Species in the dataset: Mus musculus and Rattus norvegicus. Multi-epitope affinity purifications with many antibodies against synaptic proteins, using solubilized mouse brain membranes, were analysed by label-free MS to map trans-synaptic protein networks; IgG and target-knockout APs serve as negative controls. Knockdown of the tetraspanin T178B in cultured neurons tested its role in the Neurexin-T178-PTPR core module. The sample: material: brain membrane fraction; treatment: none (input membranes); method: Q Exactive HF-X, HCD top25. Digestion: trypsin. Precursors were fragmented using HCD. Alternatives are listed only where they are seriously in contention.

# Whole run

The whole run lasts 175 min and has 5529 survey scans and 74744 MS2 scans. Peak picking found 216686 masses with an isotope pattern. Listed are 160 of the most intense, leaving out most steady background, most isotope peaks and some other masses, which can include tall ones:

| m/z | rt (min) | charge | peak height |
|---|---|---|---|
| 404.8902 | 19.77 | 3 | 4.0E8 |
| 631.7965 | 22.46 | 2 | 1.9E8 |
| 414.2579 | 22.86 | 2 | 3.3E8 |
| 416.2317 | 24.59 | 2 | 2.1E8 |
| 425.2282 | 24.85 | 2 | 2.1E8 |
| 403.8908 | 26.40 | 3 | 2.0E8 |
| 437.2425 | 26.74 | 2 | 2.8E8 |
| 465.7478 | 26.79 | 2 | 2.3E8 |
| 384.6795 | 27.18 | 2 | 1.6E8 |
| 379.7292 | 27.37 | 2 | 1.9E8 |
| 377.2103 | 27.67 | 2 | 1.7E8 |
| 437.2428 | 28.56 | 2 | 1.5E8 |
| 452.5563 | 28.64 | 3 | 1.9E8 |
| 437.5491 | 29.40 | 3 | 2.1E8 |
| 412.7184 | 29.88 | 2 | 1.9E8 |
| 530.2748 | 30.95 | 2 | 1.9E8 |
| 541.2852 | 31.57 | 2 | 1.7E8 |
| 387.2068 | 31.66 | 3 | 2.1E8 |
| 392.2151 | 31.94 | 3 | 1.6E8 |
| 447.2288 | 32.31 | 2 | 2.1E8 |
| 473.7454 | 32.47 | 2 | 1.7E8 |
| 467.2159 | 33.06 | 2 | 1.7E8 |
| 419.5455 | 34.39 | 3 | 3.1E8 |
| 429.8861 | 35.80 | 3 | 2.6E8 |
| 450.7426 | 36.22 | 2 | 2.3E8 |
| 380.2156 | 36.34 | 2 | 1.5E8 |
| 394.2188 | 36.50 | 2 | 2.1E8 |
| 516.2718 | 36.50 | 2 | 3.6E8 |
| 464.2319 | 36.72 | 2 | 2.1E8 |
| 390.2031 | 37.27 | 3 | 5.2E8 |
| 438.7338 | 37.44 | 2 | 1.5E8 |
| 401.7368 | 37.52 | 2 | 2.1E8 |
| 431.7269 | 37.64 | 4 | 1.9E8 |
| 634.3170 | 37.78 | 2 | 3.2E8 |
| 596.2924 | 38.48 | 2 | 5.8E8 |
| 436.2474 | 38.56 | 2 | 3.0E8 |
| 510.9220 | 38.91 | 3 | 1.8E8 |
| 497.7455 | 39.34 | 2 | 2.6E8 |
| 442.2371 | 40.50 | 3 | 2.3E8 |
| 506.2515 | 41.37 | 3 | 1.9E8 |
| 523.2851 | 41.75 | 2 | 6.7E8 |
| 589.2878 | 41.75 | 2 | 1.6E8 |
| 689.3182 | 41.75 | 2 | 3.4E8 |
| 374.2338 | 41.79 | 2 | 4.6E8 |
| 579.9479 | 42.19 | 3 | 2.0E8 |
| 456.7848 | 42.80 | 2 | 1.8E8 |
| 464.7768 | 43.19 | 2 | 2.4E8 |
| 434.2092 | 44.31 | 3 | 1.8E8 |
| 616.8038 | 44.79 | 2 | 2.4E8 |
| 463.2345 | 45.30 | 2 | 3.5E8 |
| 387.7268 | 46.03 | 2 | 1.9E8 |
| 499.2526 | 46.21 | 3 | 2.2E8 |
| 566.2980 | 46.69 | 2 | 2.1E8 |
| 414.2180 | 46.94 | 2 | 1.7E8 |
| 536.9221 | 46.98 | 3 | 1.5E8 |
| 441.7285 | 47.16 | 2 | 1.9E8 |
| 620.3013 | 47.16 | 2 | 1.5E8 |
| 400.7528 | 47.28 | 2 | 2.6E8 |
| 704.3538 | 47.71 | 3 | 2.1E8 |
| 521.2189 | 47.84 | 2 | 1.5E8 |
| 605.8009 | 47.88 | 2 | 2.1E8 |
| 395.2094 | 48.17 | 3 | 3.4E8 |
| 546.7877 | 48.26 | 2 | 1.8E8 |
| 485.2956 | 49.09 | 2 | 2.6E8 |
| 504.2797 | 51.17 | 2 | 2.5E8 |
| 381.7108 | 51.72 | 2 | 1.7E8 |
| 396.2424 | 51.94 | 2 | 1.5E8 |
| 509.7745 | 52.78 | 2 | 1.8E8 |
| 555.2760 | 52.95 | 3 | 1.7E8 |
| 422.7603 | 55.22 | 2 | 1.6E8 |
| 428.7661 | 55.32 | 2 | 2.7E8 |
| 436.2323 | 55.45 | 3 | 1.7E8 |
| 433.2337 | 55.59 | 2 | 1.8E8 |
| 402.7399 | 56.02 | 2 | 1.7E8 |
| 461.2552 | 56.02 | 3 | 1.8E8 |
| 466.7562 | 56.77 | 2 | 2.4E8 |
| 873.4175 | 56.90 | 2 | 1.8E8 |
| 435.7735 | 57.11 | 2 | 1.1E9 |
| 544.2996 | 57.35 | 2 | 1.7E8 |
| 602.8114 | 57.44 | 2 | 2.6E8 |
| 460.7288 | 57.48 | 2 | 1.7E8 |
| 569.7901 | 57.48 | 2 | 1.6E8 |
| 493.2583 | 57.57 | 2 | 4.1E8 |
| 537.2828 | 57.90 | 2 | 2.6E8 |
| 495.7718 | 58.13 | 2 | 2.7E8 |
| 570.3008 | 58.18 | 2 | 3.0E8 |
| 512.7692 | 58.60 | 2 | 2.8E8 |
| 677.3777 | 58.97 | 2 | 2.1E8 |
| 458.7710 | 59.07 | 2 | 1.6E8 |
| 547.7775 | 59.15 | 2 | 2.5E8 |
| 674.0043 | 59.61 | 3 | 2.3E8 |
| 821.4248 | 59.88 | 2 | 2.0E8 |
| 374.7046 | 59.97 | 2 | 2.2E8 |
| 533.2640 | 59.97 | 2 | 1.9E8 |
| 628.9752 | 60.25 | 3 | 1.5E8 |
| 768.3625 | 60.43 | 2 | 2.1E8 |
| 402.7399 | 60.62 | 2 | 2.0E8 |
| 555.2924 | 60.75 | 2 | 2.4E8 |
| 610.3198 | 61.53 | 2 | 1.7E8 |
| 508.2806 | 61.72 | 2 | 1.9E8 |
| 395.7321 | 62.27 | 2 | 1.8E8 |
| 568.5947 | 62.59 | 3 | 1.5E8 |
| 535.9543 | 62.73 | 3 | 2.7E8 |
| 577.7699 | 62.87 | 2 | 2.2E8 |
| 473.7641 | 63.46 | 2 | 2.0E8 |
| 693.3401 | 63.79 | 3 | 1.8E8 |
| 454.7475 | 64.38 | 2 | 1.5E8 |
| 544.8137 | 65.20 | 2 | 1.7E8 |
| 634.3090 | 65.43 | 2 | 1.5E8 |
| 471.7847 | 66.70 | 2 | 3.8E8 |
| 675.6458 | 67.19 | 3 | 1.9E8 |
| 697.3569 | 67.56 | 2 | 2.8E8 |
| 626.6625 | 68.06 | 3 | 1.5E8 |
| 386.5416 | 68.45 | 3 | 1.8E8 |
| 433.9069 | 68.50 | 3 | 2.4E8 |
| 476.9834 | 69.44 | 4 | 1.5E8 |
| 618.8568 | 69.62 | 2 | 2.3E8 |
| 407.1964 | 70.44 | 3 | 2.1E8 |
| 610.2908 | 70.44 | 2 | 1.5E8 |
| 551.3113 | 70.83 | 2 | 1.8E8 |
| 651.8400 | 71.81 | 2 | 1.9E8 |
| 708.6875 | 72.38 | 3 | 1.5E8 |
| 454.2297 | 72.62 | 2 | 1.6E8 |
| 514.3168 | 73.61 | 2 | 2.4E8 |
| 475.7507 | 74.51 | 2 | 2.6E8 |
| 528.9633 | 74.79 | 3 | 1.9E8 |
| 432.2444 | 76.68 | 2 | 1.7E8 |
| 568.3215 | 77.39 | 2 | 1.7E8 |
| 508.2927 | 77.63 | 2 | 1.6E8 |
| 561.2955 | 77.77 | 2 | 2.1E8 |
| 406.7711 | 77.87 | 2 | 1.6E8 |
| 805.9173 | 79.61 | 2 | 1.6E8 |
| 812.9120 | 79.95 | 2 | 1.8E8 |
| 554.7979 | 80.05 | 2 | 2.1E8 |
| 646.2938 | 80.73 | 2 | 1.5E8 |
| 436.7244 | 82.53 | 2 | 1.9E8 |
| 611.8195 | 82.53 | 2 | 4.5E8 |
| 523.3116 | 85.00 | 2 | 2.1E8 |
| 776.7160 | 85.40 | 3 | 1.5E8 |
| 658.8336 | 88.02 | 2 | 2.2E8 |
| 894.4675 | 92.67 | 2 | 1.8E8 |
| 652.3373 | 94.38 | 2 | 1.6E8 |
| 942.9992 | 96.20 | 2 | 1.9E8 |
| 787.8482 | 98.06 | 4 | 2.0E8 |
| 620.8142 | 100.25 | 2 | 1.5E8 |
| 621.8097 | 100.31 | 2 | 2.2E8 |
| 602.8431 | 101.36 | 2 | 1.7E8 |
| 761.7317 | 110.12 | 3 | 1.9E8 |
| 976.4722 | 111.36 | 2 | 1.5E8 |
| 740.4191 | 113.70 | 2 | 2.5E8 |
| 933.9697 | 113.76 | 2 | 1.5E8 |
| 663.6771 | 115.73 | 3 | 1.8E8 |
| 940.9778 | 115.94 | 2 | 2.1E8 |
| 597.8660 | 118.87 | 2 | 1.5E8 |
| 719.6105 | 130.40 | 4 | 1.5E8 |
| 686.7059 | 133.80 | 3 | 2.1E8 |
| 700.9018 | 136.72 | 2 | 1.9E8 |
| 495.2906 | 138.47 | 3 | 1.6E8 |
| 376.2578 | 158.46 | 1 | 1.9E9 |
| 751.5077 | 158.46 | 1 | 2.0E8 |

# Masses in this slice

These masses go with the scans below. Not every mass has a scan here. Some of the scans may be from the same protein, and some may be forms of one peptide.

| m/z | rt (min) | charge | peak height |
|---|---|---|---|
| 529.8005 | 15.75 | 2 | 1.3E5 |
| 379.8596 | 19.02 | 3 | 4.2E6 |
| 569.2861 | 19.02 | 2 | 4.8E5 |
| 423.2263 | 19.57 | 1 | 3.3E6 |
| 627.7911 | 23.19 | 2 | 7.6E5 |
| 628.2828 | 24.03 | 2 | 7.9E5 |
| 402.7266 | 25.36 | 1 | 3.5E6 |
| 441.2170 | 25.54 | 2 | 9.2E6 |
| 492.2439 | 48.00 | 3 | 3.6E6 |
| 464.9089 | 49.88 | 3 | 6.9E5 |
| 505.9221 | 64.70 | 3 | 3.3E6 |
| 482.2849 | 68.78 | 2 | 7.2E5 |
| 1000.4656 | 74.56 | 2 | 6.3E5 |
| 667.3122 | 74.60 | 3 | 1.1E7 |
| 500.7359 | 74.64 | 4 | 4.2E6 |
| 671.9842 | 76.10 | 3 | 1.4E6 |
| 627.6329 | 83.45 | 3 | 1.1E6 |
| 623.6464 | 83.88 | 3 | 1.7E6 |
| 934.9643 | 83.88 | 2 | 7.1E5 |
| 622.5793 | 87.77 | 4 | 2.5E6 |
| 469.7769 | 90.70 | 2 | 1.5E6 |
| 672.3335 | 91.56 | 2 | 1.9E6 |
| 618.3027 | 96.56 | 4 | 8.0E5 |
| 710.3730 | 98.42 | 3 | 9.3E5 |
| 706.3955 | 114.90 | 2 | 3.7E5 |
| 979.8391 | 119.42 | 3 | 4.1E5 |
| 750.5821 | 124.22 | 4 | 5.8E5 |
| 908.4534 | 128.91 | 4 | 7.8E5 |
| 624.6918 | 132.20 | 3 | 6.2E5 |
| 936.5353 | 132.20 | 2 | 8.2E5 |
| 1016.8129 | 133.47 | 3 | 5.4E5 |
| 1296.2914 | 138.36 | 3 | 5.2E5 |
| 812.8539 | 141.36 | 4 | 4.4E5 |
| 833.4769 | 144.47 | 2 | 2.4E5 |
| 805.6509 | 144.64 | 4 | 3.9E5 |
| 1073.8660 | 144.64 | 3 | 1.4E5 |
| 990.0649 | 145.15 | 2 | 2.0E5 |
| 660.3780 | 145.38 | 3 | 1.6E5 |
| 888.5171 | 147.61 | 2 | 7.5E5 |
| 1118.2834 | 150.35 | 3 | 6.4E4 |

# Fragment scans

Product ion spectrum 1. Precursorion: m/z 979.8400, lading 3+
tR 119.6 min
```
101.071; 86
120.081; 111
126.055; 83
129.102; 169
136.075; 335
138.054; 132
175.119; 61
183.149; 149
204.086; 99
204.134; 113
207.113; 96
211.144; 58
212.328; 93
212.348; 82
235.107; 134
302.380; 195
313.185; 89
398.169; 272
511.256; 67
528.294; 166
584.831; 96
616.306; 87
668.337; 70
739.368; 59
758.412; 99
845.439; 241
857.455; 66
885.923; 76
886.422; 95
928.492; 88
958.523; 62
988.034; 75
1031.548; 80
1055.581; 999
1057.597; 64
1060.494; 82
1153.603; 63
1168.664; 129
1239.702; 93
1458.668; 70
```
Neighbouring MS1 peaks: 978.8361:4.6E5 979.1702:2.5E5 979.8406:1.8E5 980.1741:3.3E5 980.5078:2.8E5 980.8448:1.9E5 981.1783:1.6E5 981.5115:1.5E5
Best hit: AYYISEDPKDFQLQALPLSGNAQALGK
Confidence in the match: probable
Source protein: Diacylglycerol kinase theta (Dgkq, Q6P5E8)
Labelled peaks: y11 1055.581, immonium Y 136.075, b3 398.169, y9 845.439, y1-H2O 129.102, y11²⁺ 528.294, int(LP-CO) 183.149, b2 235.107, y12 1168.664, y2 204.134, immonium F 120.081, y8 758.412, y12²⁺ 584.831, a2 207.113, y13 1239.702, int(LQA) 313.185, int(PKDFQ) 616.306, immonium Q 101.071, b4 511.256, y10 958.523, int(LP) 211.144

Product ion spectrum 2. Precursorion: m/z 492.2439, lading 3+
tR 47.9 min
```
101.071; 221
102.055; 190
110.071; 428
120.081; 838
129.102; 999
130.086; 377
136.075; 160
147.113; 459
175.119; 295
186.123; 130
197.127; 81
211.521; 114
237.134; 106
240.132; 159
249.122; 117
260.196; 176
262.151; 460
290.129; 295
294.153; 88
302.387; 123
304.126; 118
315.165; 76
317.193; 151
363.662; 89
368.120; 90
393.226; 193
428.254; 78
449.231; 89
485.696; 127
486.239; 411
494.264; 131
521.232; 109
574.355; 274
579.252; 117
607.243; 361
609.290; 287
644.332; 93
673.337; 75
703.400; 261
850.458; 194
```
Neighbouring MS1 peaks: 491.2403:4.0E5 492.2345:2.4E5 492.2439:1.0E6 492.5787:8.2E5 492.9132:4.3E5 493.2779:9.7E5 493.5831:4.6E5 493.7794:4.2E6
Best hit: EKDDHFESVQLK
Confidence in the match: secure
Source protein: Endosome/lysosome-associated apoptosis and autophagy regulator family member 2 (Elapor2, Q3UZV7)
Labelled peaks: y1-H2O 129.102, immonium F 120.081, y1 147.113, immonium H 110.071, prec-H2O³⁺ 486.239, y1-NH3 130.086, b5-H2O 607.243, y10²⁺ 609.290, y5 574.355, y6 703.400, immonium Q 101.071, y7 850.458, a1 102.055, y2 260.196, b2-H2O 240.132, y8²⁺ 494.264, b8-H2O²⁺ 485.696, b5-H2O²⁺ 304.126, int(DDH) 368.120, y11³⁺ 449.231, int(SVQL) 428.254, int(SVQ) 315.165, y11²⁺ 673.337

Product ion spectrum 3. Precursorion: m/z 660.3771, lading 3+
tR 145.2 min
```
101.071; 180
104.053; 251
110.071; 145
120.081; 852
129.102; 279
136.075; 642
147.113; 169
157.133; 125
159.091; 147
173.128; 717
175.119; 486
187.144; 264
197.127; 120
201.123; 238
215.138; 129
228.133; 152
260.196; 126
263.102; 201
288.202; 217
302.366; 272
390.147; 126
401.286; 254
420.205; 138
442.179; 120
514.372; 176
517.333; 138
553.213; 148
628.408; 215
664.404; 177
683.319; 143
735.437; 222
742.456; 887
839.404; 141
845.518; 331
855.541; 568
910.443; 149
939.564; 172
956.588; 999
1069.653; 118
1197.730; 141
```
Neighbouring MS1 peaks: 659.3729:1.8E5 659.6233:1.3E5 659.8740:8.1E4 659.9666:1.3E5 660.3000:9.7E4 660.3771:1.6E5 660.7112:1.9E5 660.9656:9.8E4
Best hit: QMFYIVGAITLNNLLLR
Confidence in the match: secure
Source protein: Unconventional myosin-Va (Myo5a, Q99104)
Labelled peaks: y8 956.588, y6 742.456, immonium F 120.081, immonium Y 136.075, y7 855.541, y1 175.119, int(IT-CO) 187.144, y3 401.286, immonium M 104.053, y2 288.202, y5 628.408, a1 101.071, y4 514.372, y8-NH3 939.564, int(LN) 228.133, b8 910.443, b4-NH3 553.213, b5 683.319, y11 1197.730, b7 839.404, int(IT) 215.138, b3-NH3 390.147, int(MFY) 442.179, int(IT-H2O) 197.127

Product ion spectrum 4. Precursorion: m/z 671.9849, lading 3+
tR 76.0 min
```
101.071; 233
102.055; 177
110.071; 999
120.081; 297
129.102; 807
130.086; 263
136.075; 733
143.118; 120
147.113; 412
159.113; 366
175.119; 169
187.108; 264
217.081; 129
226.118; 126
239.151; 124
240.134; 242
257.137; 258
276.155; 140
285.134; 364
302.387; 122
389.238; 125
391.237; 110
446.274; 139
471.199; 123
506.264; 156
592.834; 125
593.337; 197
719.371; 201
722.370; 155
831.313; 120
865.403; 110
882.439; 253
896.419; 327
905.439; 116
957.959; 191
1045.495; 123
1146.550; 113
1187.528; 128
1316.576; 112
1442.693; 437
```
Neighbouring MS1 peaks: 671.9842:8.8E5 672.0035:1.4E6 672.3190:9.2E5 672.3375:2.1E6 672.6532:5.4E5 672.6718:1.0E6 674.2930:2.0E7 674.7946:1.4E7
Best hit: HFADKVEYQC(+71.04)EGFLEK
Confidence in the match: probable
Source protein: Unconventional myosin-Va (Myo5a, Q99104)
Labelled peaks: immonium H 110.071, y1-H2O 129.102, immonium Y 136.075, y1 147.113, b2 285.134, y7 896.419, immonium F 120.081, y1-NH3 130.086, a2 257.137, immonium Q 101.071, y5 593.337, immonium E 102.055, y6 722.370, y2 276.155, y9 1187.528, y3 389.238, b4 471.199, y10 1316.576, y14²⁺ 865.403

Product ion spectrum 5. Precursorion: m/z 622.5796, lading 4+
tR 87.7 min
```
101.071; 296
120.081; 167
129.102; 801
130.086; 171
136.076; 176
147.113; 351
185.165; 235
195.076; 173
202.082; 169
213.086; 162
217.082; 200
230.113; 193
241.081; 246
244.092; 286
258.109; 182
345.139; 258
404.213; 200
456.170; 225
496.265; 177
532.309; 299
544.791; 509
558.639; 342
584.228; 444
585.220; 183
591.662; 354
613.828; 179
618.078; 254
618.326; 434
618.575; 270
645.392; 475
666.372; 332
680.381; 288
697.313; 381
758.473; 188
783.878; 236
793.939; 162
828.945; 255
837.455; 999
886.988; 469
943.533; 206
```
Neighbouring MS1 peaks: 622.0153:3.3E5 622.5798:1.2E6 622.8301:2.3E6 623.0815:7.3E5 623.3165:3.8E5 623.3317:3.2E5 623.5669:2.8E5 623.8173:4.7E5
Best hit: QETDQLVSNLKEENTLLKQEK
Confidence in the match: secure
Source protein: Unconventional myosin-Va (Myo5a, Q99104)
Labelled peaks: y14²⁺ 837.455, y1-H2O 129.102, y5 645.392, y15²⁺ 886.988, b5-H2O 584.228, prec-NH3⁴⁺ 618.326, b6-H2O 697.313, y15³⁺ 591.662, y1 147.113, y14³⁺ 558.639, y4 532.309, a1 101.071, y11²⁺ 680.381, int(DQ) 244.092, prec-NH3⁴⁺+i 618.575, int(TDQ) 345.139, y14-NH3²⁺ 828.945, prec-H2O⁴⁺ 618.078, b2-NH3 241.081, b4-H2O 456.170, y16²⁺ 943.533, int(TD) 217.082, y3 404.213, a2 230.113, y6 758.473, b5-NH3 585.220, b2 258.109, y1-NH3 130.086, int(SN) 202.082, y13²⁺ 793.939

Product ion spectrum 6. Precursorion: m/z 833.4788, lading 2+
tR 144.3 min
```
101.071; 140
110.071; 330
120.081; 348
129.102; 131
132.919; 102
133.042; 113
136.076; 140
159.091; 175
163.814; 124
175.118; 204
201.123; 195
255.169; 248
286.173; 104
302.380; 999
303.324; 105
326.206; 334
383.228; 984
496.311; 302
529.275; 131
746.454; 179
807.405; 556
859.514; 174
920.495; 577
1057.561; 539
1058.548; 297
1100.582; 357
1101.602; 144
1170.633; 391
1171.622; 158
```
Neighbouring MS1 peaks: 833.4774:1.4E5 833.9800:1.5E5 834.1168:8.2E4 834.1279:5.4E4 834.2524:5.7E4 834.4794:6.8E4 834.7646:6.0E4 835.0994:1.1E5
Best hit: (+27.99)-ILAGILHLGNVGFASR
Confidence in the match: probable
Source protein: Unconventional myosin-Va (Myo5a, Q99104)
Labelled peaks: b4 383.228, y9 920.495, y8 807.405, y11 1170.633, immonium F 120.081, b3 326.206, immonium H 110.071, b5 496.311, b2 255.169, y1 175.118, b7 746.454, y11+i 1171.622, y10²⁺ 529.275

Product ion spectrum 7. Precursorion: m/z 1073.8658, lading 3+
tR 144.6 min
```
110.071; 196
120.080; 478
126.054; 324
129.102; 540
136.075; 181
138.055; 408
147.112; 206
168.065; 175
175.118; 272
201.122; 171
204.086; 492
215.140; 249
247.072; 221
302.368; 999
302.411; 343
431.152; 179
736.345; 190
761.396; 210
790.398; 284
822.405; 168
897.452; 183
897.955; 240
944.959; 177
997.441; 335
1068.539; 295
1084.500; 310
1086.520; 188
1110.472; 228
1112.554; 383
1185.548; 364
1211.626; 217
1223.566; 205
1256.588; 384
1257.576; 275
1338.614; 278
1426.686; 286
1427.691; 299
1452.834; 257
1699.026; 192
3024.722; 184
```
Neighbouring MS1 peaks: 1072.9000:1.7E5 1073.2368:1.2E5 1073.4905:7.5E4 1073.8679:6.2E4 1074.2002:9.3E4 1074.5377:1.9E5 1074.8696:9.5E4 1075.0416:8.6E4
Best hit: SADLEHDQTLLDKLVDGLATSWVNSSNYK
Confidence in the match: probable
Source protein: CLIP-associating protein 1 (Clasp1, Q80TV8)
Labelled peaks: y1-H2O 129.102, y11 1256.588, y10 1185.548, y9 1084.500, y13+i 1427.691, b20²⁺ 1068.539, y13 1426.686, b14²⁺ 790.398, b12 1338.614, y11+i 1257.576, b16²⁺+i 897.955, y1 147.112, b11 1223.566, immonium H 110.071, b16²⁺ 897.452, immonium Y 136.075

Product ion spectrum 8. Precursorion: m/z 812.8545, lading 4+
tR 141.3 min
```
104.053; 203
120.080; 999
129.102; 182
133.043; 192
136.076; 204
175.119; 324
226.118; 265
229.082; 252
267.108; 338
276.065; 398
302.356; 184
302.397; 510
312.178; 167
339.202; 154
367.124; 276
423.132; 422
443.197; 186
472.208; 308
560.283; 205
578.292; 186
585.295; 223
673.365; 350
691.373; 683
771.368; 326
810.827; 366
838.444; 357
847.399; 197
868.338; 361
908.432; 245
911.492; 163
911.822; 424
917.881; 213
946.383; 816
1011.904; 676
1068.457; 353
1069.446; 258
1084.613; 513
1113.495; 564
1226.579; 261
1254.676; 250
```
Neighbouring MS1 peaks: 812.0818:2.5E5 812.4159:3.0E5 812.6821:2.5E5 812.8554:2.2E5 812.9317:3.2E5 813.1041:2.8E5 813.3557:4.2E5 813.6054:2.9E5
Best hit: HEPLTIFC(+57.02)DLMGVDYEEMC(+57.02)HWLC(+57.02)HR
Confidence in the match: secure
Source protein: Unconventional myosin-Va (Myo5a, Q99104)
Labelled peaks: immonium F 120.080, y14²⁺ 946.383, b6 691.373, y15²⁺ 1011.904, b9 1113.495, int(FC(+57.02)D) 423.132, int(C(+57.02)D) 276.065, y11²⁺ 810.827, y12²⁺ 868.338, b7 838.444, y7 1068.457, b6-H2O 673.365, b2 267.108, y5 771.368, y1 175.119, y3 472.208, b10 1226.579, y7+i 1069.446, y6 908.432, y4 585.295, y13²⁺ 917.881, b5-H2O 560.283, immonium Y 136.076, immonium M 104.053, immonium C(cam) 133.043, b5 578.292, y2 312.178

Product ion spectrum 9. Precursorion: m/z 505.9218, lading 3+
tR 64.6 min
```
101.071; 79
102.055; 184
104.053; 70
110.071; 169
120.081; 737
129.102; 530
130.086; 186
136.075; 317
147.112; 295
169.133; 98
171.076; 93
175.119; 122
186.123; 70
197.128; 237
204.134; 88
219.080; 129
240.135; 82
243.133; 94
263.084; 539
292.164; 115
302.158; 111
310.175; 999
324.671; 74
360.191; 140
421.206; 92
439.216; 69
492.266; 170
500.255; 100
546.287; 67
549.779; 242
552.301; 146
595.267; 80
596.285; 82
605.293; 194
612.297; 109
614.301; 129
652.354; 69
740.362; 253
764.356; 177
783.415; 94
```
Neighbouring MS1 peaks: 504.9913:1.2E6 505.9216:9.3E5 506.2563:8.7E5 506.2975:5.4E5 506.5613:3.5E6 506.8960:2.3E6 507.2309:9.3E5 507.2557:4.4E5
Best hit: KEKDFQGMLEYK
Confidence in the match: secure
Source protein: Unconventional myosin-Va (Myo5a, Q99104)
Labelled peaks: y2 310.175, immonium F 120.081, y1-H2O 129.102, immonium Y 136.075, y1 147.112, y6 740.362, y1-NH3 130.086, immonium E 102.055, y4 552.301, y2-H2O 292.164, int(GML) 302.158, int(LE) 243.133, y3-H2O 421.206, b2-H2O 240.135, immonium Q 101.071, b5²⁺ 324.671, immonium M 104.053, y3 439.216

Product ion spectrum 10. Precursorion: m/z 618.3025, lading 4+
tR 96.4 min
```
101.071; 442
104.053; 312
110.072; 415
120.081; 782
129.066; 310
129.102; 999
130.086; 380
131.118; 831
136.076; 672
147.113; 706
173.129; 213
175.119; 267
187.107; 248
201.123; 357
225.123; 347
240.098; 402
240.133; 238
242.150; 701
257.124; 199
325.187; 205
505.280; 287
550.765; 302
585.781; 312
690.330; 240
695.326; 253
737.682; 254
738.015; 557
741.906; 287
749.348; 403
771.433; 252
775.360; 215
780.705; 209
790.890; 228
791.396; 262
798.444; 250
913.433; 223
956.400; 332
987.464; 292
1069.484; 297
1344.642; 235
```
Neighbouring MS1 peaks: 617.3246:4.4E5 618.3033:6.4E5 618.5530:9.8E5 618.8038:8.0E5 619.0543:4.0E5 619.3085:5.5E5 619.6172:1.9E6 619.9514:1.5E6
Best hit: LQQQFNMHVFKLEQEEYMK
Confidence in the match: probable
Source protein: Unconventional myosin-Va (Myo5a, Q99104)
Labelled peaks: y1-H2O 129.102, immonium F 120.081, y1 147.113, b2 242.150, immonium Y 136.076, immonium Q 101.071, immonium H 110.072, y1-NH3 130.086, b2-NH3 225.123, y7 956.400, immonium M 104.053, y8 1069.484, y12²⁺+i 791.396, y10 1344.642, y12²⁺ 790.890, y14²⁺ 913.433, b18³⁺ 775.360

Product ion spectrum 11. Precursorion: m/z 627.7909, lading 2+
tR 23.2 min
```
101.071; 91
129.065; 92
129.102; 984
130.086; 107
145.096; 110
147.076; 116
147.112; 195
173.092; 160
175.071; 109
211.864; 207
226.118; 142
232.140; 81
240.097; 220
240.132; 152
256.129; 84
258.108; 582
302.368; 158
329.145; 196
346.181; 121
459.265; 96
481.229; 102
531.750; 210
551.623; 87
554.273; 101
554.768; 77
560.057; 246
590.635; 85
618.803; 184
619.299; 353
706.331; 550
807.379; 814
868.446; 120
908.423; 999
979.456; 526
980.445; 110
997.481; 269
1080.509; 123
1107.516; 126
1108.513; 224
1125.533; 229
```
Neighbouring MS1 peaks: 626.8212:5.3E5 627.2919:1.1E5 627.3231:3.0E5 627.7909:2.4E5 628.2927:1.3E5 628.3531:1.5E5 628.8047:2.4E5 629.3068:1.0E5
Best hit: SSTATTSC(+57.02)INGR
Confidence in the match: secure
Source protein: Endosome/lysosome-associated apoptosis and autophagy regulator family member 2 (Elapor2, Q3UZV7)
Labelled peaks: y8 908.423, y7 807.379, b3-H2O 258.108, y6 706.331, y9 979.456, y5 619.299, y10-H2O²⁺ 531.750, b4-H2O 329.145, int(TA) 173.092, y10 1080.509, y3 346.181, a2 147.076, int(TA-CO) 145.096, y9+i 980.445, b2 175.071, y9-H2O²⁺ 481.229, y4 459.265, y2 232.140

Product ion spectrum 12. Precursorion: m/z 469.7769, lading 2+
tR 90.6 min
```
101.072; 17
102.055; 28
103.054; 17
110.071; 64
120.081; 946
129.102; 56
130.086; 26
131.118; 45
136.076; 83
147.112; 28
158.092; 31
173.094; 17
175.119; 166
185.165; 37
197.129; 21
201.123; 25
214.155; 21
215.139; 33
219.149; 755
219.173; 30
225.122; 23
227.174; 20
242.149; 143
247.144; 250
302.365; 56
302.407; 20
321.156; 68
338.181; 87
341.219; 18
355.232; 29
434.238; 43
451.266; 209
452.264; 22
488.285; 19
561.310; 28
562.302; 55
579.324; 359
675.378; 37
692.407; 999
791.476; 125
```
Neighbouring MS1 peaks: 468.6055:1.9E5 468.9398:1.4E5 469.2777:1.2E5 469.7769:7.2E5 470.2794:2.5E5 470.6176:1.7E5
Best hit: FVLQIYR
Confidence in the match: secure
Source protein: Non-lysosomal glucosylceramidase (Gba2, Q69ZF3)
Labelled peaks: y5 692.407, immonium F 120.081, a2 219.149, y4 579.324, b2 247.144, y3 451.266, y1 175.119, int(LQ) 242.149, y6 791.476, y2 338.181, immonium Y 136.076, y2-NH3 321.156, y4-NH3 562.302, y3-NH3 434.238, y5-NH3 675.378, y1-NH3 158.092, int(LQI) 355.232, y4-H2O 561.310, y3+i 452.264, int(LQ-CO) 214.155, b4 488.285, int(VLQ) 341.219, immonium Q 101.072

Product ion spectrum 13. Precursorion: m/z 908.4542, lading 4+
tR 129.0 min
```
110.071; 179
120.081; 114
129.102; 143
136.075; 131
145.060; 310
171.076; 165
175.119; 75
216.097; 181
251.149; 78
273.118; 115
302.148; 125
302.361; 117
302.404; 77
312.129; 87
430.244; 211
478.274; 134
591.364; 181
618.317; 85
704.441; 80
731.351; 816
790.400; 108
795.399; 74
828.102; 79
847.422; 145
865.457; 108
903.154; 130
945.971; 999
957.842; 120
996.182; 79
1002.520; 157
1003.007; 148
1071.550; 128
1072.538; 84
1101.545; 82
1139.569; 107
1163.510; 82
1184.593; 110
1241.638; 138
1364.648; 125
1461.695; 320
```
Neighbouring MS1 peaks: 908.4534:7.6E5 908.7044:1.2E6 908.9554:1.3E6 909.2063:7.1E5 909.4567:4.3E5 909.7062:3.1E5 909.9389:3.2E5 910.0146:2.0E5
Best hit: SGAGGSDNDYLILNLHIPGFKPPTSMTGATGSELGR
Confidence in the match: probable
Source protein: Endosome/lysosome-associated apoptosis and autophagy regulator family member 2 (Elapor2, Q3UZV7)
Labelled peaks: y19²⁺ 945.971, y15²⁺ 731.351, y15 1461.695, b2 145.060, int(PGFK) 430.244, b3 216.097, immonium H 110.071, y20²⁺ 1002.520, y20²⁺+i 1003.007, y9 847.422, int(LNLH) 478.274, immonium Y 136.075, y26³⁺ 903.154, y14 1364.648, int(PGF) 302.148, b4 273.118, immonium F 120.081, y23²⁺ 1184.593, y25³⁺ 865.457, y8 790.400, b5-H2O 312.129, y6 618.317, int(LH) 251.149, y1 175.119, y16²⁺ 795.399

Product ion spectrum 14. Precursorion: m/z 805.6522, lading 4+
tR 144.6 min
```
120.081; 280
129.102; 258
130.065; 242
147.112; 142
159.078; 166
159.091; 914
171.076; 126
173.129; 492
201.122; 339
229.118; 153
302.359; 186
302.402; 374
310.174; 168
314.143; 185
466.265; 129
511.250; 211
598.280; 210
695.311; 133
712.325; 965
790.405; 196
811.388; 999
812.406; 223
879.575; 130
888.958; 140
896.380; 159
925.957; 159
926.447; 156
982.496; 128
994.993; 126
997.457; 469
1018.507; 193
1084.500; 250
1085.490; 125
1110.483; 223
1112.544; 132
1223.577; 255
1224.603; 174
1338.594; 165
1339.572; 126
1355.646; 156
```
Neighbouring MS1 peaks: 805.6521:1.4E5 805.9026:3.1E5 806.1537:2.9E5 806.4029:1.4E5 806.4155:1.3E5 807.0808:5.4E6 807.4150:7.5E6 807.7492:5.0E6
Same neutral mass as scan 7, at another charge and at about the same time. Recurring here: that scan's b11, b12, b14²⁺, y1 and y9.
Best hit: SADLEHDQTLLDKLVDGLATSWVNSSNYK
Confidence in the match: secure
Source protein: CLIP-associating protein 1 (Clasp1, Q80TV8)
Labelled peaks: y7 811.388, y6 712.325, immonium W 159.091, int(DL-CO) 201.122, y1-H2O 129.102, b11 1223.577, y9 1084.500, b10 1110.483, y4 511.250, y5 598.280, b14²⁺ 790.405, y2 310.174, b2 159.078, b12 1338.594, b17²⁺ 925.957, b8 896.380, b17²⁺+i 926.447, int(DL) 229.118, y1 147.112, y6-NH3 695.311, b18²⁺ 982.496, y9+i 1085.490

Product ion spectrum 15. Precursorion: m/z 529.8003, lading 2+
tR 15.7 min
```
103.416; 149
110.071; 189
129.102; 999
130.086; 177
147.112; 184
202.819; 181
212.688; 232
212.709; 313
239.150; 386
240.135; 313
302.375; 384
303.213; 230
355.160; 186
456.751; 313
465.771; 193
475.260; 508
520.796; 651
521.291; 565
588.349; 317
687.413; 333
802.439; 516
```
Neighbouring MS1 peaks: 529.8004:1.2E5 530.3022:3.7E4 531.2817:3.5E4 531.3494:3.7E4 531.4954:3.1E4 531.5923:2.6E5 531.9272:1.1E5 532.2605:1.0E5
Best hit: QKDVLGDRK
Confidence in the match: secure
Source protein: Unconventional myosin-Va (Myo5a, Q99104)
Labelled peaks: y1-H2O 129.102, prec-H2O²⁺ 520.796, prec-NH3²⁺ 521.291, y7 802.439, y4 475.260, b2-H2O 239.150, y6 687.413, y5 588.349, b2-NH3 240.135, b8²⁺ 456.751, y2 303.213, y8²⁺ 465.771, b3-NH3 355.160, y1 147.112, y1-NH3 130.086

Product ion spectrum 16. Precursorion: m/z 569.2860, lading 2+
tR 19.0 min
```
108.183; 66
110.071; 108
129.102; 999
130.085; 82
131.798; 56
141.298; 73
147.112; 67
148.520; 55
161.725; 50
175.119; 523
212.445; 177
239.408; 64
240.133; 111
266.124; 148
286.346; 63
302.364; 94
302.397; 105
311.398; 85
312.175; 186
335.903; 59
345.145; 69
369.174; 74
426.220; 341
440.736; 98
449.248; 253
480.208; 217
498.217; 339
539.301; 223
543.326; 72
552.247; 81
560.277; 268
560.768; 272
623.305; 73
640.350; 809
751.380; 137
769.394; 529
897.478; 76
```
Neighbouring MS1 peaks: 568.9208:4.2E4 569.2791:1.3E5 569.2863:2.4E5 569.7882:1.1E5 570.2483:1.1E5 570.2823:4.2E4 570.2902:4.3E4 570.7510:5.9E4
Best hit: (-17.03)-QEKETLNHR
Confidence in the match: secure
Source protein: Unconventional myosin-Va (Myo5a, Q99104)
Labelled peaks: y5 640.350, y6 769.394, y1 175.119, y3 426.220, b4 498.217, prec-NH3²⁺ 560.768, prec-H2O²⁺ 560.277, y7²⁺ 449.248, y4 539.301, b4-H2O 480.208, y2 312.175, y6-H2O 751.380, immonium H 110.071, y7-NH3²⁺ 440.736, y7 897.478, b3 369.174

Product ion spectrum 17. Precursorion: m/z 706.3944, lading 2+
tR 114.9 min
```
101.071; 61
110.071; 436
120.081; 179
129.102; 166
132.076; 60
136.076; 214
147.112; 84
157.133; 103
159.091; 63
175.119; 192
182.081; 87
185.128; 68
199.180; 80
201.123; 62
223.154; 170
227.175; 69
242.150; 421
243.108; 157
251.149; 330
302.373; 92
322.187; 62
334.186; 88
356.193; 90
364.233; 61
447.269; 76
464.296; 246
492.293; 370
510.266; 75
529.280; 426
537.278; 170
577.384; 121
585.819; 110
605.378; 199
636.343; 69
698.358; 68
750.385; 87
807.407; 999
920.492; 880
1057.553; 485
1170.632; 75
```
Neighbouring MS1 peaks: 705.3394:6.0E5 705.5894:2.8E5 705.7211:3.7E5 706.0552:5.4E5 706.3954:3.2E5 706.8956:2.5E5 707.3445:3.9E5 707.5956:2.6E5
Relative to scan 6, this peptide measures about 254.17 Da lighter. Recurring here: that scan's y1, y8, y9, y10²⁺ and y11. Moved by the same mass: scan 6's b5 to 242.150 (b3 here), b7 to 492.293 (b5 here).
Best hit: AGILHLGNVGFASR
Confidence in the match: secure
Source protein: Unconventional myosin-Va (Myo5a, Q99104)
Labelled peaks: y8 807.407, y9 920.492, y10 1057.553, immonium H 110.071, y10²⁺ 529.280, b3 242.150, b5 492.293, int(LH) 251.149, a5 464.296, b6 605.378, y1 175.119, immonium F 120.081, y5 537.278, int(LH-CO) 223.154, a6 577.384, y11²⁺ 585.819, y7 750.385, int(IL-CO) 199.180, y11 1170.632, int(IL) 227.175, y6 636.343, a2 101.071, int(ILH) 364.233

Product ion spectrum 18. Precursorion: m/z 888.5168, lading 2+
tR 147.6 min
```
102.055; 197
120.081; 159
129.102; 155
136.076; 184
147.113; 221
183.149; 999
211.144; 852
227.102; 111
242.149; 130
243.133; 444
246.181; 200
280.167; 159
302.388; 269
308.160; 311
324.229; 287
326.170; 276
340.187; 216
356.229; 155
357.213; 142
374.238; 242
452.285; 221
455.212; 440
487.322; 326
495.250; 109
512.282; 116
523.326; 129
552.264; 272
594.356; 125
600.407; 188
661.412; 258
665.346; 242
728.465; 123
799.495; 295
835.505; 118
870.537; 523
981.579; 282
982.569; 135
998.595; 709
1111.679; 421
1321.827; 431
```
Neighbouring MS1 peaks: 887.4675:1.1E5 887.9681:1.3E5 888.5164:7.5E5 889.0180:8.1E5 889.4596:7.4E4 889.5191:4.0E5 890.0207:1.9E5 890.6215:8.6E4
Best hit: ET(-18.01)LEPLIQAAQLLQVK
Confidence in the match: uncertain
Lower-ranked matches: E(-18.01)TLEPLIQAAQLLQVK (outside chance)
Source protein: Unconventional myosin-Va (Myo5a, Q99104)
Labelled peaks for the leading candidate: int(PL-CO) 183.149, int(PL) 211.144, y9 998.595, y8 870.537, int(LE) 243.133, b4 455.212, y12 1321.827, y10 1111.679, y4 487.322, b3-H2O 308.160, y7 799.495, int(PLI) 324.229, b3 326.170, b5 552.264, y12²⁺ 661.412, y3 374.238, b6 665.346, y1 147.113, int(PLIQ) 452.285, int(LEP) 340.187, y2 246.181, a1 102.055, y5 600.407, y1-H2O 129.102, y3-H2O 356.229, y3-NH3 357.213, int(IQ) 242.149, int(PLIQA) 523.326, int(PLIQAA) 594.356, y6 728.465, int(EP) 227.102

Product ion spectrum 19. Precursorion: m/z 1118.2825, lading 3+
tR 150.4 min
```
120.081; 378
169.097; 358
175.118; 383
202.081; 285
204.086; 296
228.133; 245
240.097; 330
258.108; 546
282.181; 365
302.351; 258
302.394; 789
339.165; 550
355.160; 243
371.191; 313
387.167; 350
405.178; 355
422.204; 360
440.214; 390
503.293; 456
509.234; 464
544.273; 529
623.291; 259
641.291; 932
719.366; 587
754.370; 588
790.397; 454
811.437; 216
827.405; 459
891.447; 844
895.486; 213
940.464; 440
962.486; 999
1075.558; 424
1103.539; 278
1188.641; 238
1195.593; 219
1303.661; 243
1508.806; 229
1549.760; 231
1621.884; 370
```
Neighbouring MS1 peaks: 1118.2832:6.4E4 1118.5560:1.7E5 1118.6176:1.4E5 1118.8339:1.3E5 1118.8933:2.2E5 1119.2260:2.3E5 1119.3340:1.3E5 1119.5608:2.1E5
Best hit: ATEQLQTILRDPAALPALFDLLATATDSQIR
Confidence in the match: probable
Source protein: Importin-4 (Ipo4, Q8VI75)
Labelled peaks: y9 962.486, y8 891.447, b7-H2O 754.370, y6 719.366, int(EQ) 258.108, int(PALFD) 544.273, y4 503.293, y7 790.397, y10 1075.558, y1 175.118, immonium F 120.081, b15 1621.884, int(ALP) 282.181, int(PA) 169.097, int(EQ-H2O) 240.097, int(EQL) 371.191, int(DPAA) 355.160, y12 1303.661, y11 1188.641, b14 1508.806, b15²⁺ 811.437, b17²⁺ 895.486

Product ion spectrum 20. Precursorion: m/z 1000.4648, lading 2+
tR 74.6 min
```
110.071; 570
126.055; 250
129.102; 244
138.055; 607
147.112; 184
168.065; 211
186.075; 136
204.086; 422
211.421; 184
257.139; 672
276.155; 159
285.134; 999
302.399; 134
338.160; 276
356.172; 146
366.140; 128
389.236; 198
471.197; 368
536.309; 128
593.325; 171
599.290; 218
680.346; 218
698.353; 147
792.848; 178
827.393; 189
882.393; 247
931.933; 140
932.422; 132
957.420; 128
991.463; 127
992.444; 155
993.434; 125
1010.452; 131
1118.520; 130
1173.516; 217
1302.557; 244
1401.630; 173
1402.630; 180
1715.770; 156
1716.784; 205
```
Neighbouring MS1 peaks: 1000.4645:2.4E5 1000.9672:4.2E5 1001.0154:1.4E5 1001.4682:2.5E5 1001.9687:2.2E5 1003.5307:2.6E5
Against scan 4, the neutral mass is about 14.02 Da lighter. Shared peaks include scan 4's b2, b4, y1, y2, y3 and y5. Moved by the same mass: scan 4's y7 to 882.393, y9 to 1173.516, y10 to 1302.557.
Best hit: HFADKVEYQC(+57.02)EGFLEK
Confidence in the match: secure
Source protein: Unconventional myosin-Va (Myo5a, Q99104)
Labelled peaks: b2 285.134, a2 257.139, immonium H 110.071, b4 471.197, b3-H2O 338.160, y7 882.393, y10 1302.557, y1-H2O 129.102, b5 599.290, b6-H2O 680.346, y9 1173.516, y14+i 1716.784, y3 389.236, b7 827.393, y1 147.112, y11+i 1402.630, y11 1401.630, y5 593.325, y2 276.155, y14 1715.770, y8-H2O 992.444, b6 698.353, b3 356.172, y15²⁺ 931.933, y15²⁺+i 932.422, y8 1010.452, b9 1118.520, y4 536.309, prec-H2O²⁺ 991.463, y8-NH3 993.434

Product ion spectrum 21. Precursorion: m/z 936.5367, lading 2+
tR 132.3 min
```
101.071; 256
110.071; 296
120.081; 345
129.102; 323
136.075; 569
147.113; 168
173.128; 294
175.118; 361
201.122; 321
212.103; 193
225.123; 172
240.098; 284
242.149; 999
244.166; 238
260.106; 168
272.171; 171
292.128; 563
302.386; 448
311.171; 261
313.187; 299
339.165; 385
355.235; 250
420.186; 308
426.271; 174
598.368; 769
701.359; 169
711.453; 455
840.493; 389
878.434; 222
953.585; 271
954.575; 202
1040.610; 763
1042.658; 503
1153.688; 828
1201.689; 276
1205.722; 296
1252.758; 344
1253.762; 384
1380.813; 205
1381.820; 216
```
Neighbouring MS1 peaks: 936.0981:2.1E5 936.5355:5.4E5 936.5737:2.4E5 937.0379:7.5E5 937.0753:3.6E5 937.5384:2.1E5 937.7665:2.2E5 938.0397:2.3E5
Best hit: TVYQQVLSLELPNVLR
Confidence in the match: secure
Source protein: Non-lysosomal glucosylceramidase (Gba2, Q69ZF3)
Labelled peaks: y10 1153.688, y5 598.368, y9 1040.610, immonium Y 136.075, int(YQ) 292.128, y6 711.453, y7 840.493, y11+i 1253.762, y1 175.118, y11 1252.758, b2 201.122, int(YQQ) 420.186, a2 173.128, y8 953.585, int(PNV) 311.171, immonium Q 101.071, y12+i 1381.820, y12 1380.813, y8+i 954.575, int(PN) 212.103, b6-H2O 701.359

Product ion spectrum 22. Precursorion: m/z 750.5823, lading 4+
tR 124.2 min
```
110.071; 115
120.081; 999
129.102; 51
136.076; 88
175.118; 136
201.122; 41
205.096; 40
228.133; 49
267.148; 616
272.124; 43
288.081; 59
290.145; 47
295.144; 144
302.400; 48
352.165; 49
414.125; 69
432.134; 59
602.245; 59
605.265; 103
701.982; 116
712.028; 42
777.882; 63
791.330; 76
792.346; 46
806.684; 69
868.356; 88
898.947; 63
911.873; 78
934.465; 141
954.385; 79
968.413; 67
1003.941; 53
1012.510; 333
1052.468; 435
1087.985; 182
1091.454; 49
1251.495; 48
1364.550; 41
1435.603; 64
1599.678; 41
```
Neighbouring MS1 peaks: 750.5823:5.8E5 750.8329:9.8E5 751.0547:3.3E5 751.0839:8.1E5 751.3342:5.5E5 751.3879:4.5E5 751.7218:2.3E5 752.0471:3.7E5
Best hit: FFGSDGDVAPALSHYALC(+57.02)HYADWEDR
Confidence in the match: secure
Source protein: Non-lysosomal glucosylceramidase (Gba2, Q69ZF3)
Labelled peaks: immonium F 120.081, a2 267.148, y17²⁺ 1052.468, y18²⁺ 1087.985, b2 295.144, y1 175.118, y17³⁺ 701.982, immonium H 110.071, y4 605.265, y13²⁺ 868.356, immonium Y 136.076, y7 954.385, y14²⁺ 911.873, y6 791.330, y15²⁺ 968.413, y11 1435.603, int(DGD) 288.081, y16²⁺ 1003.941, y8 1091.454, b3 352.165, y9 1251.495, y2 290.145, y6+i 792.346, int(GDV) 272.124, y10 1364.550, int(LS) 201.122, int(FG) 205.096

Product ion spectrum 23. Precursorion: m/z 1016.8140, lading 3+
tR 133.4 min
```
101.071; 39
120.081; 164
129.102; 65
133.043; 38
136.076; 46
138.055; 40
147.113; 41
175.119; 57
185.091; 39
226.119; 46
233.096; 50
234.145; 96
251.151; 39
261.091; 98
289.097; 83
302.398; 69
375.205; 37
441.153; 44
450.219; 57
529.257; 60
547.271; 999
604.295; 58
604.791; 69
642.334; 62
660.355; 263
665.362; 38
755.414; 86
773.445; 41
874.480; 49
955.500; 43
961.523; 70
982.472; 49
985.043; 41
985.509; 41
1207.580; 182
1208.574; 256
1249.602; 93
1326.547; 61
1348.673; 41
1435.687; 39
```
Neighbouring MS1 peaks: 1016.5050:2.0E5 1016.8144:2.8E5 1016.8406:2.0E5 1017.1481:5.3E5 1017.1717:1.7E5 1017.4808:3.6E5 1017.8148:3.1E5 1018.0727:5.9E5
Best hit: EMVTGSDDYTNLVGAFVC(+57.02)QSTIIPSESK
Confidence in the match: probable
Source protein: Endosome/lysosome-associated apoptosis and autophagy regulator family member 2 (Elapor2, Q3UZV7)
Labelled peaks: y5 547.271, y6 660.355, immonium F 120.081, b2 261.091, y2 234.145, y11 1249.602, int(C(+57.02)Q) 289.097, y9 961.523, y1-H2O 129.102, b12 1326.547, y5-H2O 529.257, y4 450.219, a2 233.096, y8 874.480, immonium Y 136.076, y1 147.113, y12 1348.673, y7 773.445, int(PS) 185.091, immonium Q 101.071, immonium C(cam) 133.043, int(VGAF) 375.205

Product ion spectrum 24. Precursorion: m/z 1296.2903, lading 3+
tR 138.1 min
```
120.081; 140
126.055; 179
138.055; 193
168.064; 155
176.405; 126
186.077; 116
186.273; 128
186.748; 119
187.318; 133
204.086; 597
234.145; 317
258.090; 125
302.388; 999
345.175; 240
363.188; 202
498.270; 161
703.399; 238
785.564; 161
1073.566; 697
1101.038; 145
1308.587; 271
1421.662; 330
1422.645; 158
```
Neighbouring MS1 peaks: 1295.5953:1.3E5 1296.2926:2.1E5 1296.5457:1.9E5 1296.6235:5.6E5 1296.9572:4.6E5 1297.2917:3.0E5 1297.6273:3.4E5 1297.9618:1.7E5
Best hit: LEQEEYMKEQIPWTLIDFYDNQPC(+57.02)INLIESK
Confidence in the match: uncertain
Source protein: Unconventional myosin-Va (Myo5a, Q99104), if the peptide is right
Labelled peaks: y9 1073.566, b11 1421.662, y2 234.145, b10 1308.587, y3-H2O 345.175, y6 703.399, y3 363.188, int(IPWT) 498.270, b11+i 1422.645, immonium F 120.081, int(PC(+57.02)) 258.090

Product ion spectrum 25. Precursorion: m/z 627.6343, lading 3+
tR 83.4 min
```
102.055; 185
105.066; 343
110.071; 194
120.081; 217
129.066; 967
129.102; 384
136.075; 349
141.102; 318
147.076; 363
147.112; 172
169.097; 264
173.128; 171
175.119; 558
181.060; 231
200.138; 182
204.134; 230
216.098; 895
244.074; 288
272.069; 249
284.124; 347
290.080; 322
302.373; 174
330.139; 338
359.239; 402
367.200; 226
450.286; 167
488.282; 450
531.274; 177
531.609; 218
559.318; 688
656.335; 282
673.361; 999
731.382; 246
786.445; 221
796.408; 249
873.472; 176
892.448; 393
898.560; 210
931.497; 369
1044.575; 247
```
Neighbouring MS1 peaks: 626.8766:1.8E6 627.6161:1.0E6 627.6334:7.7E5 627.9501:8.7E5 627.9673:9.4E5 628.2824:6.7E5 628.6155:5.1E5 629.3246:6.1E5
Best hit: EC(+57.02)PADTYLSIHQVYGK
Confidence in the match: probable
Source protein: Endosome/lysosome-associated apoptosis and autophagy regulator family member 2 (Elapor2, Q3UZV7)
Labelled peaks: y1-H2O 129.102, y8 931.497, immonium Y 136.075, int(PAD) 284.124, b2 290.080, b2-H2O 272.069, y14²⁺ 796.408, y9 1044.575, y6 731.382, y2 204.134, y3 367.200, y14³⁺+i 531.609, immonium H 110.071, a1 102.055, y14³⁺ 531.274, y1 147.112

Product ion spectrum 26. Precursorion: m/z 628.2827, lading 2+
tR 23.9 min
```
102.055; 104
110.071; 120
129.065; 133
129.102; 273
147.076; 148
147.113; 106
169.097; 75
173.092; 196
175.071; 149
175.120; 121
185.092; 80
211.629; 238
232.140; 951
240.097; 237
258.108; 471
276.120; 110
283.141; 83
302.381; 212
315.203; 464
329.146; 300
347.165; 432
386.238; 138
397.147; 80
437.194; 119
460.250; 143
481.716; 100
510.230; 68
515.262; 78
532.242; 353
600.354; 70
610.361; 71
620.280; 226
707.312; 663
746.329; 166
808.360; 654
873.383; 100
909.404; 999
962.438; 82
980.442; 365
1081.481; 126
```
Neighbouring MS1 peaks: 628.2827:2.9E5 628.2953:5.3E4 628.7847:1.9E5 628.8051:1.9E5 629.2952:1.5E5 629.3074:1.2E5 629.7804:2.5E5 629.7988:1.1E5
Against scan 11, the neutral mass is about 0.98 Da heavier. Shared peaks include that scan's b2 and y2. Shifted by that mass: that scan's y4 to 460.250, y5 to 620.280, y6 to 707.312, y7 to 808.360, y9 to 980.442.
Best hit: SSTATTSC(+57.02)IN(+0.98)GR
Confidence in the match: secure
Source protein: Endosome/lysosome-associated apoptosis and autophagy regulator family member 2 (Elapor2, Q3UZV7)
Labelled peaks: b9 909.404, y2 232.140, y6 707.312, y7 808.360, b3-H2O 258.108, y9 980.442, y10-H2O²⁺ 532.242, b4-H2O 329.146, y5 620.280, int(TA) 173.092, b2 175.071, a2 147.076, y4 460.250, y1 175.120, b3 276.120, y9-H2O²⁺ 481.716, y9-H2O 962.438

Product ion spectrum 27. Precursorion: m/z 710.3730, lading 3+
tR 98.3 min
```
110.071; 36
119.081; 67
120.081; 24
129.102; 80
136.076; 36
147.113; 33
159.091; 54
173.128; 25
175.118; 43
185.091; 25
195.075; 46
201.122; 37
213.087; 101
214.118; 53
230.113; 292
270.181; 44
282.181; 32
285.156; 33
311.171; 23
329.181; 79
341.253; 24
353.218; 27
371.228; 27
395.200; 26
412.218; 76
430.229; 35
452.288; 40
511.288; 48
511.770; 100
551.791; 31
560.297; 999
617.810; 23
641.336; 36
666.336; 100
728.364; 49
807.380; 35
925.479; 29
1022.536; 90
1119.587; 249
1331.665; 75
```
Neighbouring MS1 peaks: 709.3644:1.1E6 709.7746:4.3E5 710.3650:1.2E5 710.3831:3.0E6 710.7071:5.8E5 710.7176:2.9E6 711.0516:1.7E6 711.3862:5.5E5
Best hit: VNAYLIHDTADWKDLNLK
Confidence in the match: probable
Source protein: Non-lysosomal glucosylceramidase (Gba2, Q69ZF3)
Labelled peaks: y1-H2O 129.102, immonium W 159.091, b2 214.118, y12²⁺ 728.364, immonium Y 136.076, immonium H 110.071, y1 147.113, b3 285.156

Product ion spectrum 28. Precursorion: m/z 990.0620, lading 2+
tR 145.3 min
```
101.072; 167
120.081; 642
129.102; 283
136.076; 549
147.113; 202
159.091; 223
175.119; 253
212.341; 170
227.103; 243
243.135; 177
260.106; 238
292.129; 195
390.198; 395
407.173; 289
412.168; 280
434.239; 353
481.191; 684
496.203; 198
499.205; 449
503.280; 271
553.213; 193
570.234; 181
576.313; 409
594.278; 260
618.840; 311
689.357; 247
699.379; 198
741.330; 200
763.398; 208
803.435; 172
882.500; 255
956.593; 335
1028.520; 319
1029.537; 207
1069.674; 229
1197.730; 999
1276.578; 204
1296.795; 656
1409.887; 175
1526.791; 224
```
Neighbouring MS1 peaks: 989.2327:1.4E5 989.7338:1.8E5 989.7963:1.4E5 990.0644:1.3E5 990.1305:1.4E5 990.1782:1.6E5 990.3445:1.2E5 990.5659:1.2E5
Same neutral mass as scan 3, at another charge and at about the same time. Recurring here: scan 3's y1, y8 and y11.
Best hit: QMFYIVGAITLNNLLLR
Confidence in the match: secure
Source protein: Unconventional myosin-Va (Myo5a, Q99104)
Labelled peaks: y11 1197.730, y12 1296.795, immonium F 120.081, immonium Y 136.076, y8 956.593, b3 407.173, y1 175.119, b2 260.106, y9 1069.674, b4-NH3 553.213, b4 570.234, y13 1409.887, a1 101.072

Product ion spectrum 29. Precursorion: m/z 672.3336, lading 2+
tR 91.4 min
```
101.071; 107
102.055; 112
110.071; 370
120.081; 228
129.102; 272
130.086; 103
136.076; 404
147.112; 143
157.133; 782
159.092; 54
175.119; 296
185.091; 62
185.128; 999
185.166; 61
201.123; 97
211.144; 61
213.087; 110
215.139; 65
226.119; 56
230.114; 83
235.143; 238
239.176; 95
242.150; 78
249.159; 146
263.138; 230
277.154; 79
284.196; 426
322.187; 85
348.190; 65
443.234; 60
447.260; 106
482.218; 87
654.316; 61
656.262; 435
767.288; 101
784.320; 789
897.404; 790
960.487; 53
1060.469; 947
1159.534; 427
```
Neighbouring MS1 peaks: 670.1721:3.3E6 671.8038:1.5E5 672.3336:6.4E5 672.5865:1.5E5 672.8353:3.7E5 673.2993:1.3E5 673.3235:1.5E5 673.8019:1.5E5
Best hit: AIVYLQC(+71.04)C(+57.02)FR
Confidence in the match: probable
Source protein: Unconventional myosin-Va (Myo5a, Q99104)
Labelled peaks: b2 185.128, y7 1060.469, y6 897.404, y5 784.320, a2 157.133, y4 656.262, y8 1159.534, b3 284.196, immonium Y 136.076, y1 175.119, int(VY-CO) 235.143, int(VY) 263.138, immonium F 120.081, int(YL-CO) 249.159, immonium Q 101.071, b4 447.260, y5-NH3 767.288, y3 482.218, y2 322.187, int(YL) 277.154, int(LQ) 242.150

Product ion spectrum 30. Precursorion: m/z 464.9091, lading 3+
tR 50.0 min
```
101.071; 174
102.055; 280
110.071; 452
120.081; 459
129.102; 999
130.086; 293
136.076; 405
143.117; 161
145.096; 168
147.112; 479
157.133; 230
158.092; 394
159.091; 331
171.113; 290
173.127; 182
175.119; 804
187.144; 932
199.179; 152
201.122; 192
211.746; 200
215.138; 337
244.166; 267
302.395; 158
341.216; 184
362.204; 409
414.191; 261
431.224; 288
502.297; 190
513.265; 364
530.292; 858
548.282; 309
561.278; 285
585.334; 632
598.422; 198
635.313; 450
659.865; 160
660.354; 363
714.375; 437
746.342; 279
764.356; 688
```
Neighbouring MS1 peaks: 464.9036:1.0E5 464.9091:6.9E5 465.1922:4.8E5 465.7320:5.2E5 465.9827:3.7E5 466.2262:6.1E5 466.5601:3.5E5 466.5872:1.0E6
Best hit: KSTNVVESWGGTK
Confidence in the match: secure
Source protein: Endosome/lysosome-associated apoptosis and autophagy regulator family member 2 (Elapor2, Q3UZV7)
Labelled peaks: y1-H2O 129.102, b5 530.292, y7 764.356, y1 147.112, y6 635.313, y4 362.204, b5-NH3 513.265, y5 548.282, y1-NH3 130.086, b4 431.224, immonium E 102.055, y7-H2O 746.342, a5 502.297

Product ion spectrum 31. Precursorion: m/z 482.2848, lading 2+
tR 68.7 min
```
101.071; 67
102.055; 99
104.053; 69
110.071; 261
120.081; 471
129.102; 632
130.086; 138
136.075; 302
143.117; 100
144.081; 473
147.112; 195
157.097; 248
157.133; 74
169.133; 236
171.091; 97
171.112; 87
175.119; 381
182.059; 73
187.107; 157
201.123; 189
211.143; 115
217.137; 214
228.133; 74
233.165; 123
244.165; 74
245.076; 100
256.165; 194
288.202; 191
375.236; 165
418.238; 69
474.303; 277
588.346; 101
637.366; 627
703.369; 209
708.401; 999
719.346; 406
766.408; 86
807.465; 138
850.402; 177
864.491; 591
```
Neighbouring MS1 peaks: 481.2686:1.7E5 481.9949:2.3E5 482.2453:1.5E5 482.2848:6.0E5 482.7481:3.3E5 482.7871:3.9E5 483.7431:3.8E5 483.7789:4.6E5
Best hit: VGVAYVSIR
Confidence in the match: secure
Source protein: Diacylglycerol kinase theta (Dgkq, Q6P5E8)
Labelled peaks: y6 708.401, a2 129.102, y5 637.366, y8 864.491, y1 175.119, immonium Y 136.075, y4 474.303, b2 157.097, b3 256.165, y2 288.202, int(SI) 201.123, y3 375.236, int(VS) 187.107, y7 807.465, int(VA-CO) 143.117, int(VA) 171.112, int(GVA) 228.133

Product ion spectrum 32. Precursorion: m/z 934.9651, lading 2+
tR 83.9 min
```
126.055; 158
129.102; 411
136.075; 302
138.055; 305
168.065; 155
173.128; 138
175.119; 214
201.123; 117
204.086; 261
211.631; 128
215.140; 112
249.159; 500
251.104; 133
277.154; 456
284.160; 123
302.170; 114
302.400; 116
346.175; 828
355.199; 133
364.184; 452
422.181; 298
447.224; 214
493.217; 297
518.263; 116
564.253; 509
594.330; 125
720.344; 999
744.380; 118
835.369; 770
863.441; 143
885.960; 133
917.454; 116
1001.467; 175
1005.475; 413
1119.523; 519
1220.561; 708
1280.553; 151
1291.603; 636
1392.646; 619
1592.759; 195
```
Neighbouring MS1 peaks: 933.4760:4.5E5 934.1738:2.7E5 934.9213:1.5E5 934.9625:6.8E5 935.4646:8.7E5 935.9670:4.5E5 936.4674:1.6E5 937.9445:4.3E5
Best hit: IYSITATNAVDGVAASC(+57.02)R
Confidence in the match: secure
Source protein: Endosome/lysosome-associated apoptosis and autophagy regulator family member 2 (Elapor2, Q3UZV7)
Labelled peaks: y7 720.344, b3-H2O 346.175, y8 835.369, y12 1220.561, y13 1291.603, y14 1392.646, y11 1119.523, y5 564.253, a2 249.159, b2 277.154, b3 364.184, y10 1005.475, immonium Y 136.075, y3 422.181, y4 493.217, y1 175.119, y16 1592.759, int(SI-CO) 173.128, int(YS) 251.104, int(SIT-H2O) 284.160, int(SI) 201.123, int(SIT) 302.170, int(IT) 215.140

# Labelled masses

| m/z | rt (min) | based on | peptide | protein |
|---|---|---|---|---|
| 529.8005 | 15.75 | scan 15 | QKDVLGDRK | Myo5a |
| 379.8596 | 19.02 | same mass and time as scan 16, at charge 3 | (-17.03)-QEKETLNHR | Myo5a |
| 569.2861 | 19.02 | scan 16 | (-17.03)-QEKETLNHR | Myo5a |
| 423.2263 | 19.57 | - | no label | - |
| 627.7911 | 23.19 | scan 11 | SSTATTSC(+57.02)INGR | Elapor2 |
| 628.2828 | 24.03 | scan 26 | SSTATTSC(+57.02)IN(+0.98)GR | Elapor2 |
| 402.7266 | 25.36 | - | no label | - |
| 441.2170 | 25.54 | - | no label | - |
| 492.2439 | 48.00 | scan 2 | EKDDHFESVQLK | Elapor2 |
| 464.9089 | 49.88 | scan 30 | KSTNVVESWGGTK | Elapor2 |
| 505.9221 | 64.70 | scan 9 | KEKDFQGMLEYK | Myo5a |
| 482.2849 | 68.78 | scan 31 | VGVAYVSIR | Dgkq |
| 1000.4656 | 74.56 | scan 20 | HFADKVEYQC(+57.02)EGFLEK | Myo5a |
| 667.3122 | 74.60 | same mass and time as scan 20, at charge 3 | HFADKVEYQC(+57.02)EGFLEK | Myo5a |
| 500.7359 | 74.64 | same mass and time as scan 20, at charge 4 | HFADKVEYQC(+57.02)EGFLEK | Myo5a |
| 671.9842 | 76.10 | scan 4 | HFADKVEYQC(+71.04)EGFLEK | Myo5a |
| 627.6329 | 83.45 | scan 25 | EC(+57.02)PADTYLSIHQVYGK | Elapor2 |
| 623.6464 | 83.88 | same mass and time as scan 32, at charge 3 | IYSITATNAVDGVAASC(+57.02)R | Elapor2 |
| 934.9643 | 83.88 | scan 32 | IYSITATNAVDGVAASC(+57.02)R | Elapor2 |
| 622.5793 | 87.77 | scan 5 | QETDQLVSNLKEENTLLKQEK | Myo5a |
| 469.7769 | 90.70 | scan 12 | FVLQIYR | Gba2 |
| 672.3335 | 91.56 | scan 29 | AIVYLQC(+71.04)C(+57.02)FR | Myo5a |
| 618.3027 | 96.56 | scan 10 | LQQQFNMHVFKLEQEEYMK | Myo5a |
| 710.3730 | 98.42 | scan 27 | VNAYLIHDTADWKDLNLK | Gba2 |
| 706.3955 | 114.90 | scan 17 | AGILHLGNVGFASR | Myo5a |
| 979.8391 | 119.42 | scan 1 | AYYISEDPKDFQLQALPLSGNAQALGK | Dgkq |
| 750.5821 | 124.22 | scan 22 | FFGSDGDVAPALSHYALC(+57.02)HYADWEDR | Gba2 |
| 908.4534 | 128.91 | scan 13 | SGAGGSDNDYLILNLHIPGFKPPTSMTGATGSELGR | Elapor2 |
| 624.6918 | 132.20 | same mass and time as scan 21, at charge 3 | TVYQQVLSLELPNVLR | Gba2 |
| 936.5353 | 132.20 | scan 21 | TVYQQVLSLELPNVLR | Gba2 |
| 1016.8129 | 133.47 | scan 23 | EMVTGSDDYTNLVGAFVC(+57.02)QSTIIPSESK | Elapor2 |
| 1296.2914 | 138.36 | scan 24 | LEQEEYMKEQIPWTLIDFYDNQPC(+57.02)INLIESK (uncertain) | Myo5a, if the peptide is right |
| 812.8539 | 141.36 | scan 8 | HEPLTIFC(+57.02)DLMGVDYEEMC(+57.02)HWLC(+57.02)HR | Myo5a |
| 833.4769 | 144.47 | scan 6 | (+27.99)-ILAGILHLGNVGFASR | Myo5a |
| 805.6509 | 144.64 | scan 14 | SADLEHDQTLLDKLVDGLATSWVNSSNYK | Clasp1 |
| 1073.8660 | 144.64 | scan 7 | SADLEHDQTLLDKLVDGLATSWVNSSNYK | Clasp1 |
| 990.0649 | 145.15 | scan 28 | QMFYIVGAITLNNLLLR | Myo5a |
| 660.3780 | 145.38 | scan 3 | QMFYIVGAITLNNLLLR | Myo5a |
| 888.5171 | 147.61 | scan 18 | ET(-18.01)LEPLIQAAQLLQVK (site uncertain) | Myo5a |
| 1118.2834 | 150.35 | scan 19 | ATEQLQTILRDPAALPALFDLLATATDSQIR | Ipo4 |

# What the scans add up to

- Scans 1 and 31: 2 peptides of Diacylglycerol kinase theta (Dgkq, Q6P5E8). These scans cover residues 331-357 and 400-408 of its 934 residues.
- Scans 2, 11, 13, 23, 25, 26, 30 and 32: 7 peptides of Endosome/lysosome-associated apoptosis and autophagy regulator family member 2 (Elapor2, Q3UZV7). These scans cover residues 476-511, 535-547, 587-604, 635-650, 740-767, 819-830 and 1010-1021 of its 1028 residues.
- Scans 3, 4, 5, 6, 8, 9, 10, 15, 16, 17, 18, 20, 28 and 29: 12 peptides of Unconventional myosin-Va (Myo5a, Q99104). These scans cover residues 328-343, 354-378, 461-479, 552-567, 716-724, 888-897, 1018-1044, 1467-1478, 1689-1705 and 1740-1755 of its 1853 residues. Scan 24 may belong here too.
- Scans 12, 21, 22 and 27: 4 peptides of Non-lysosomal glucosylceramidase (Gba2, Q69ZF3). These scans cover residues 191-206, 424-449 and 597-621 of its 918 residues.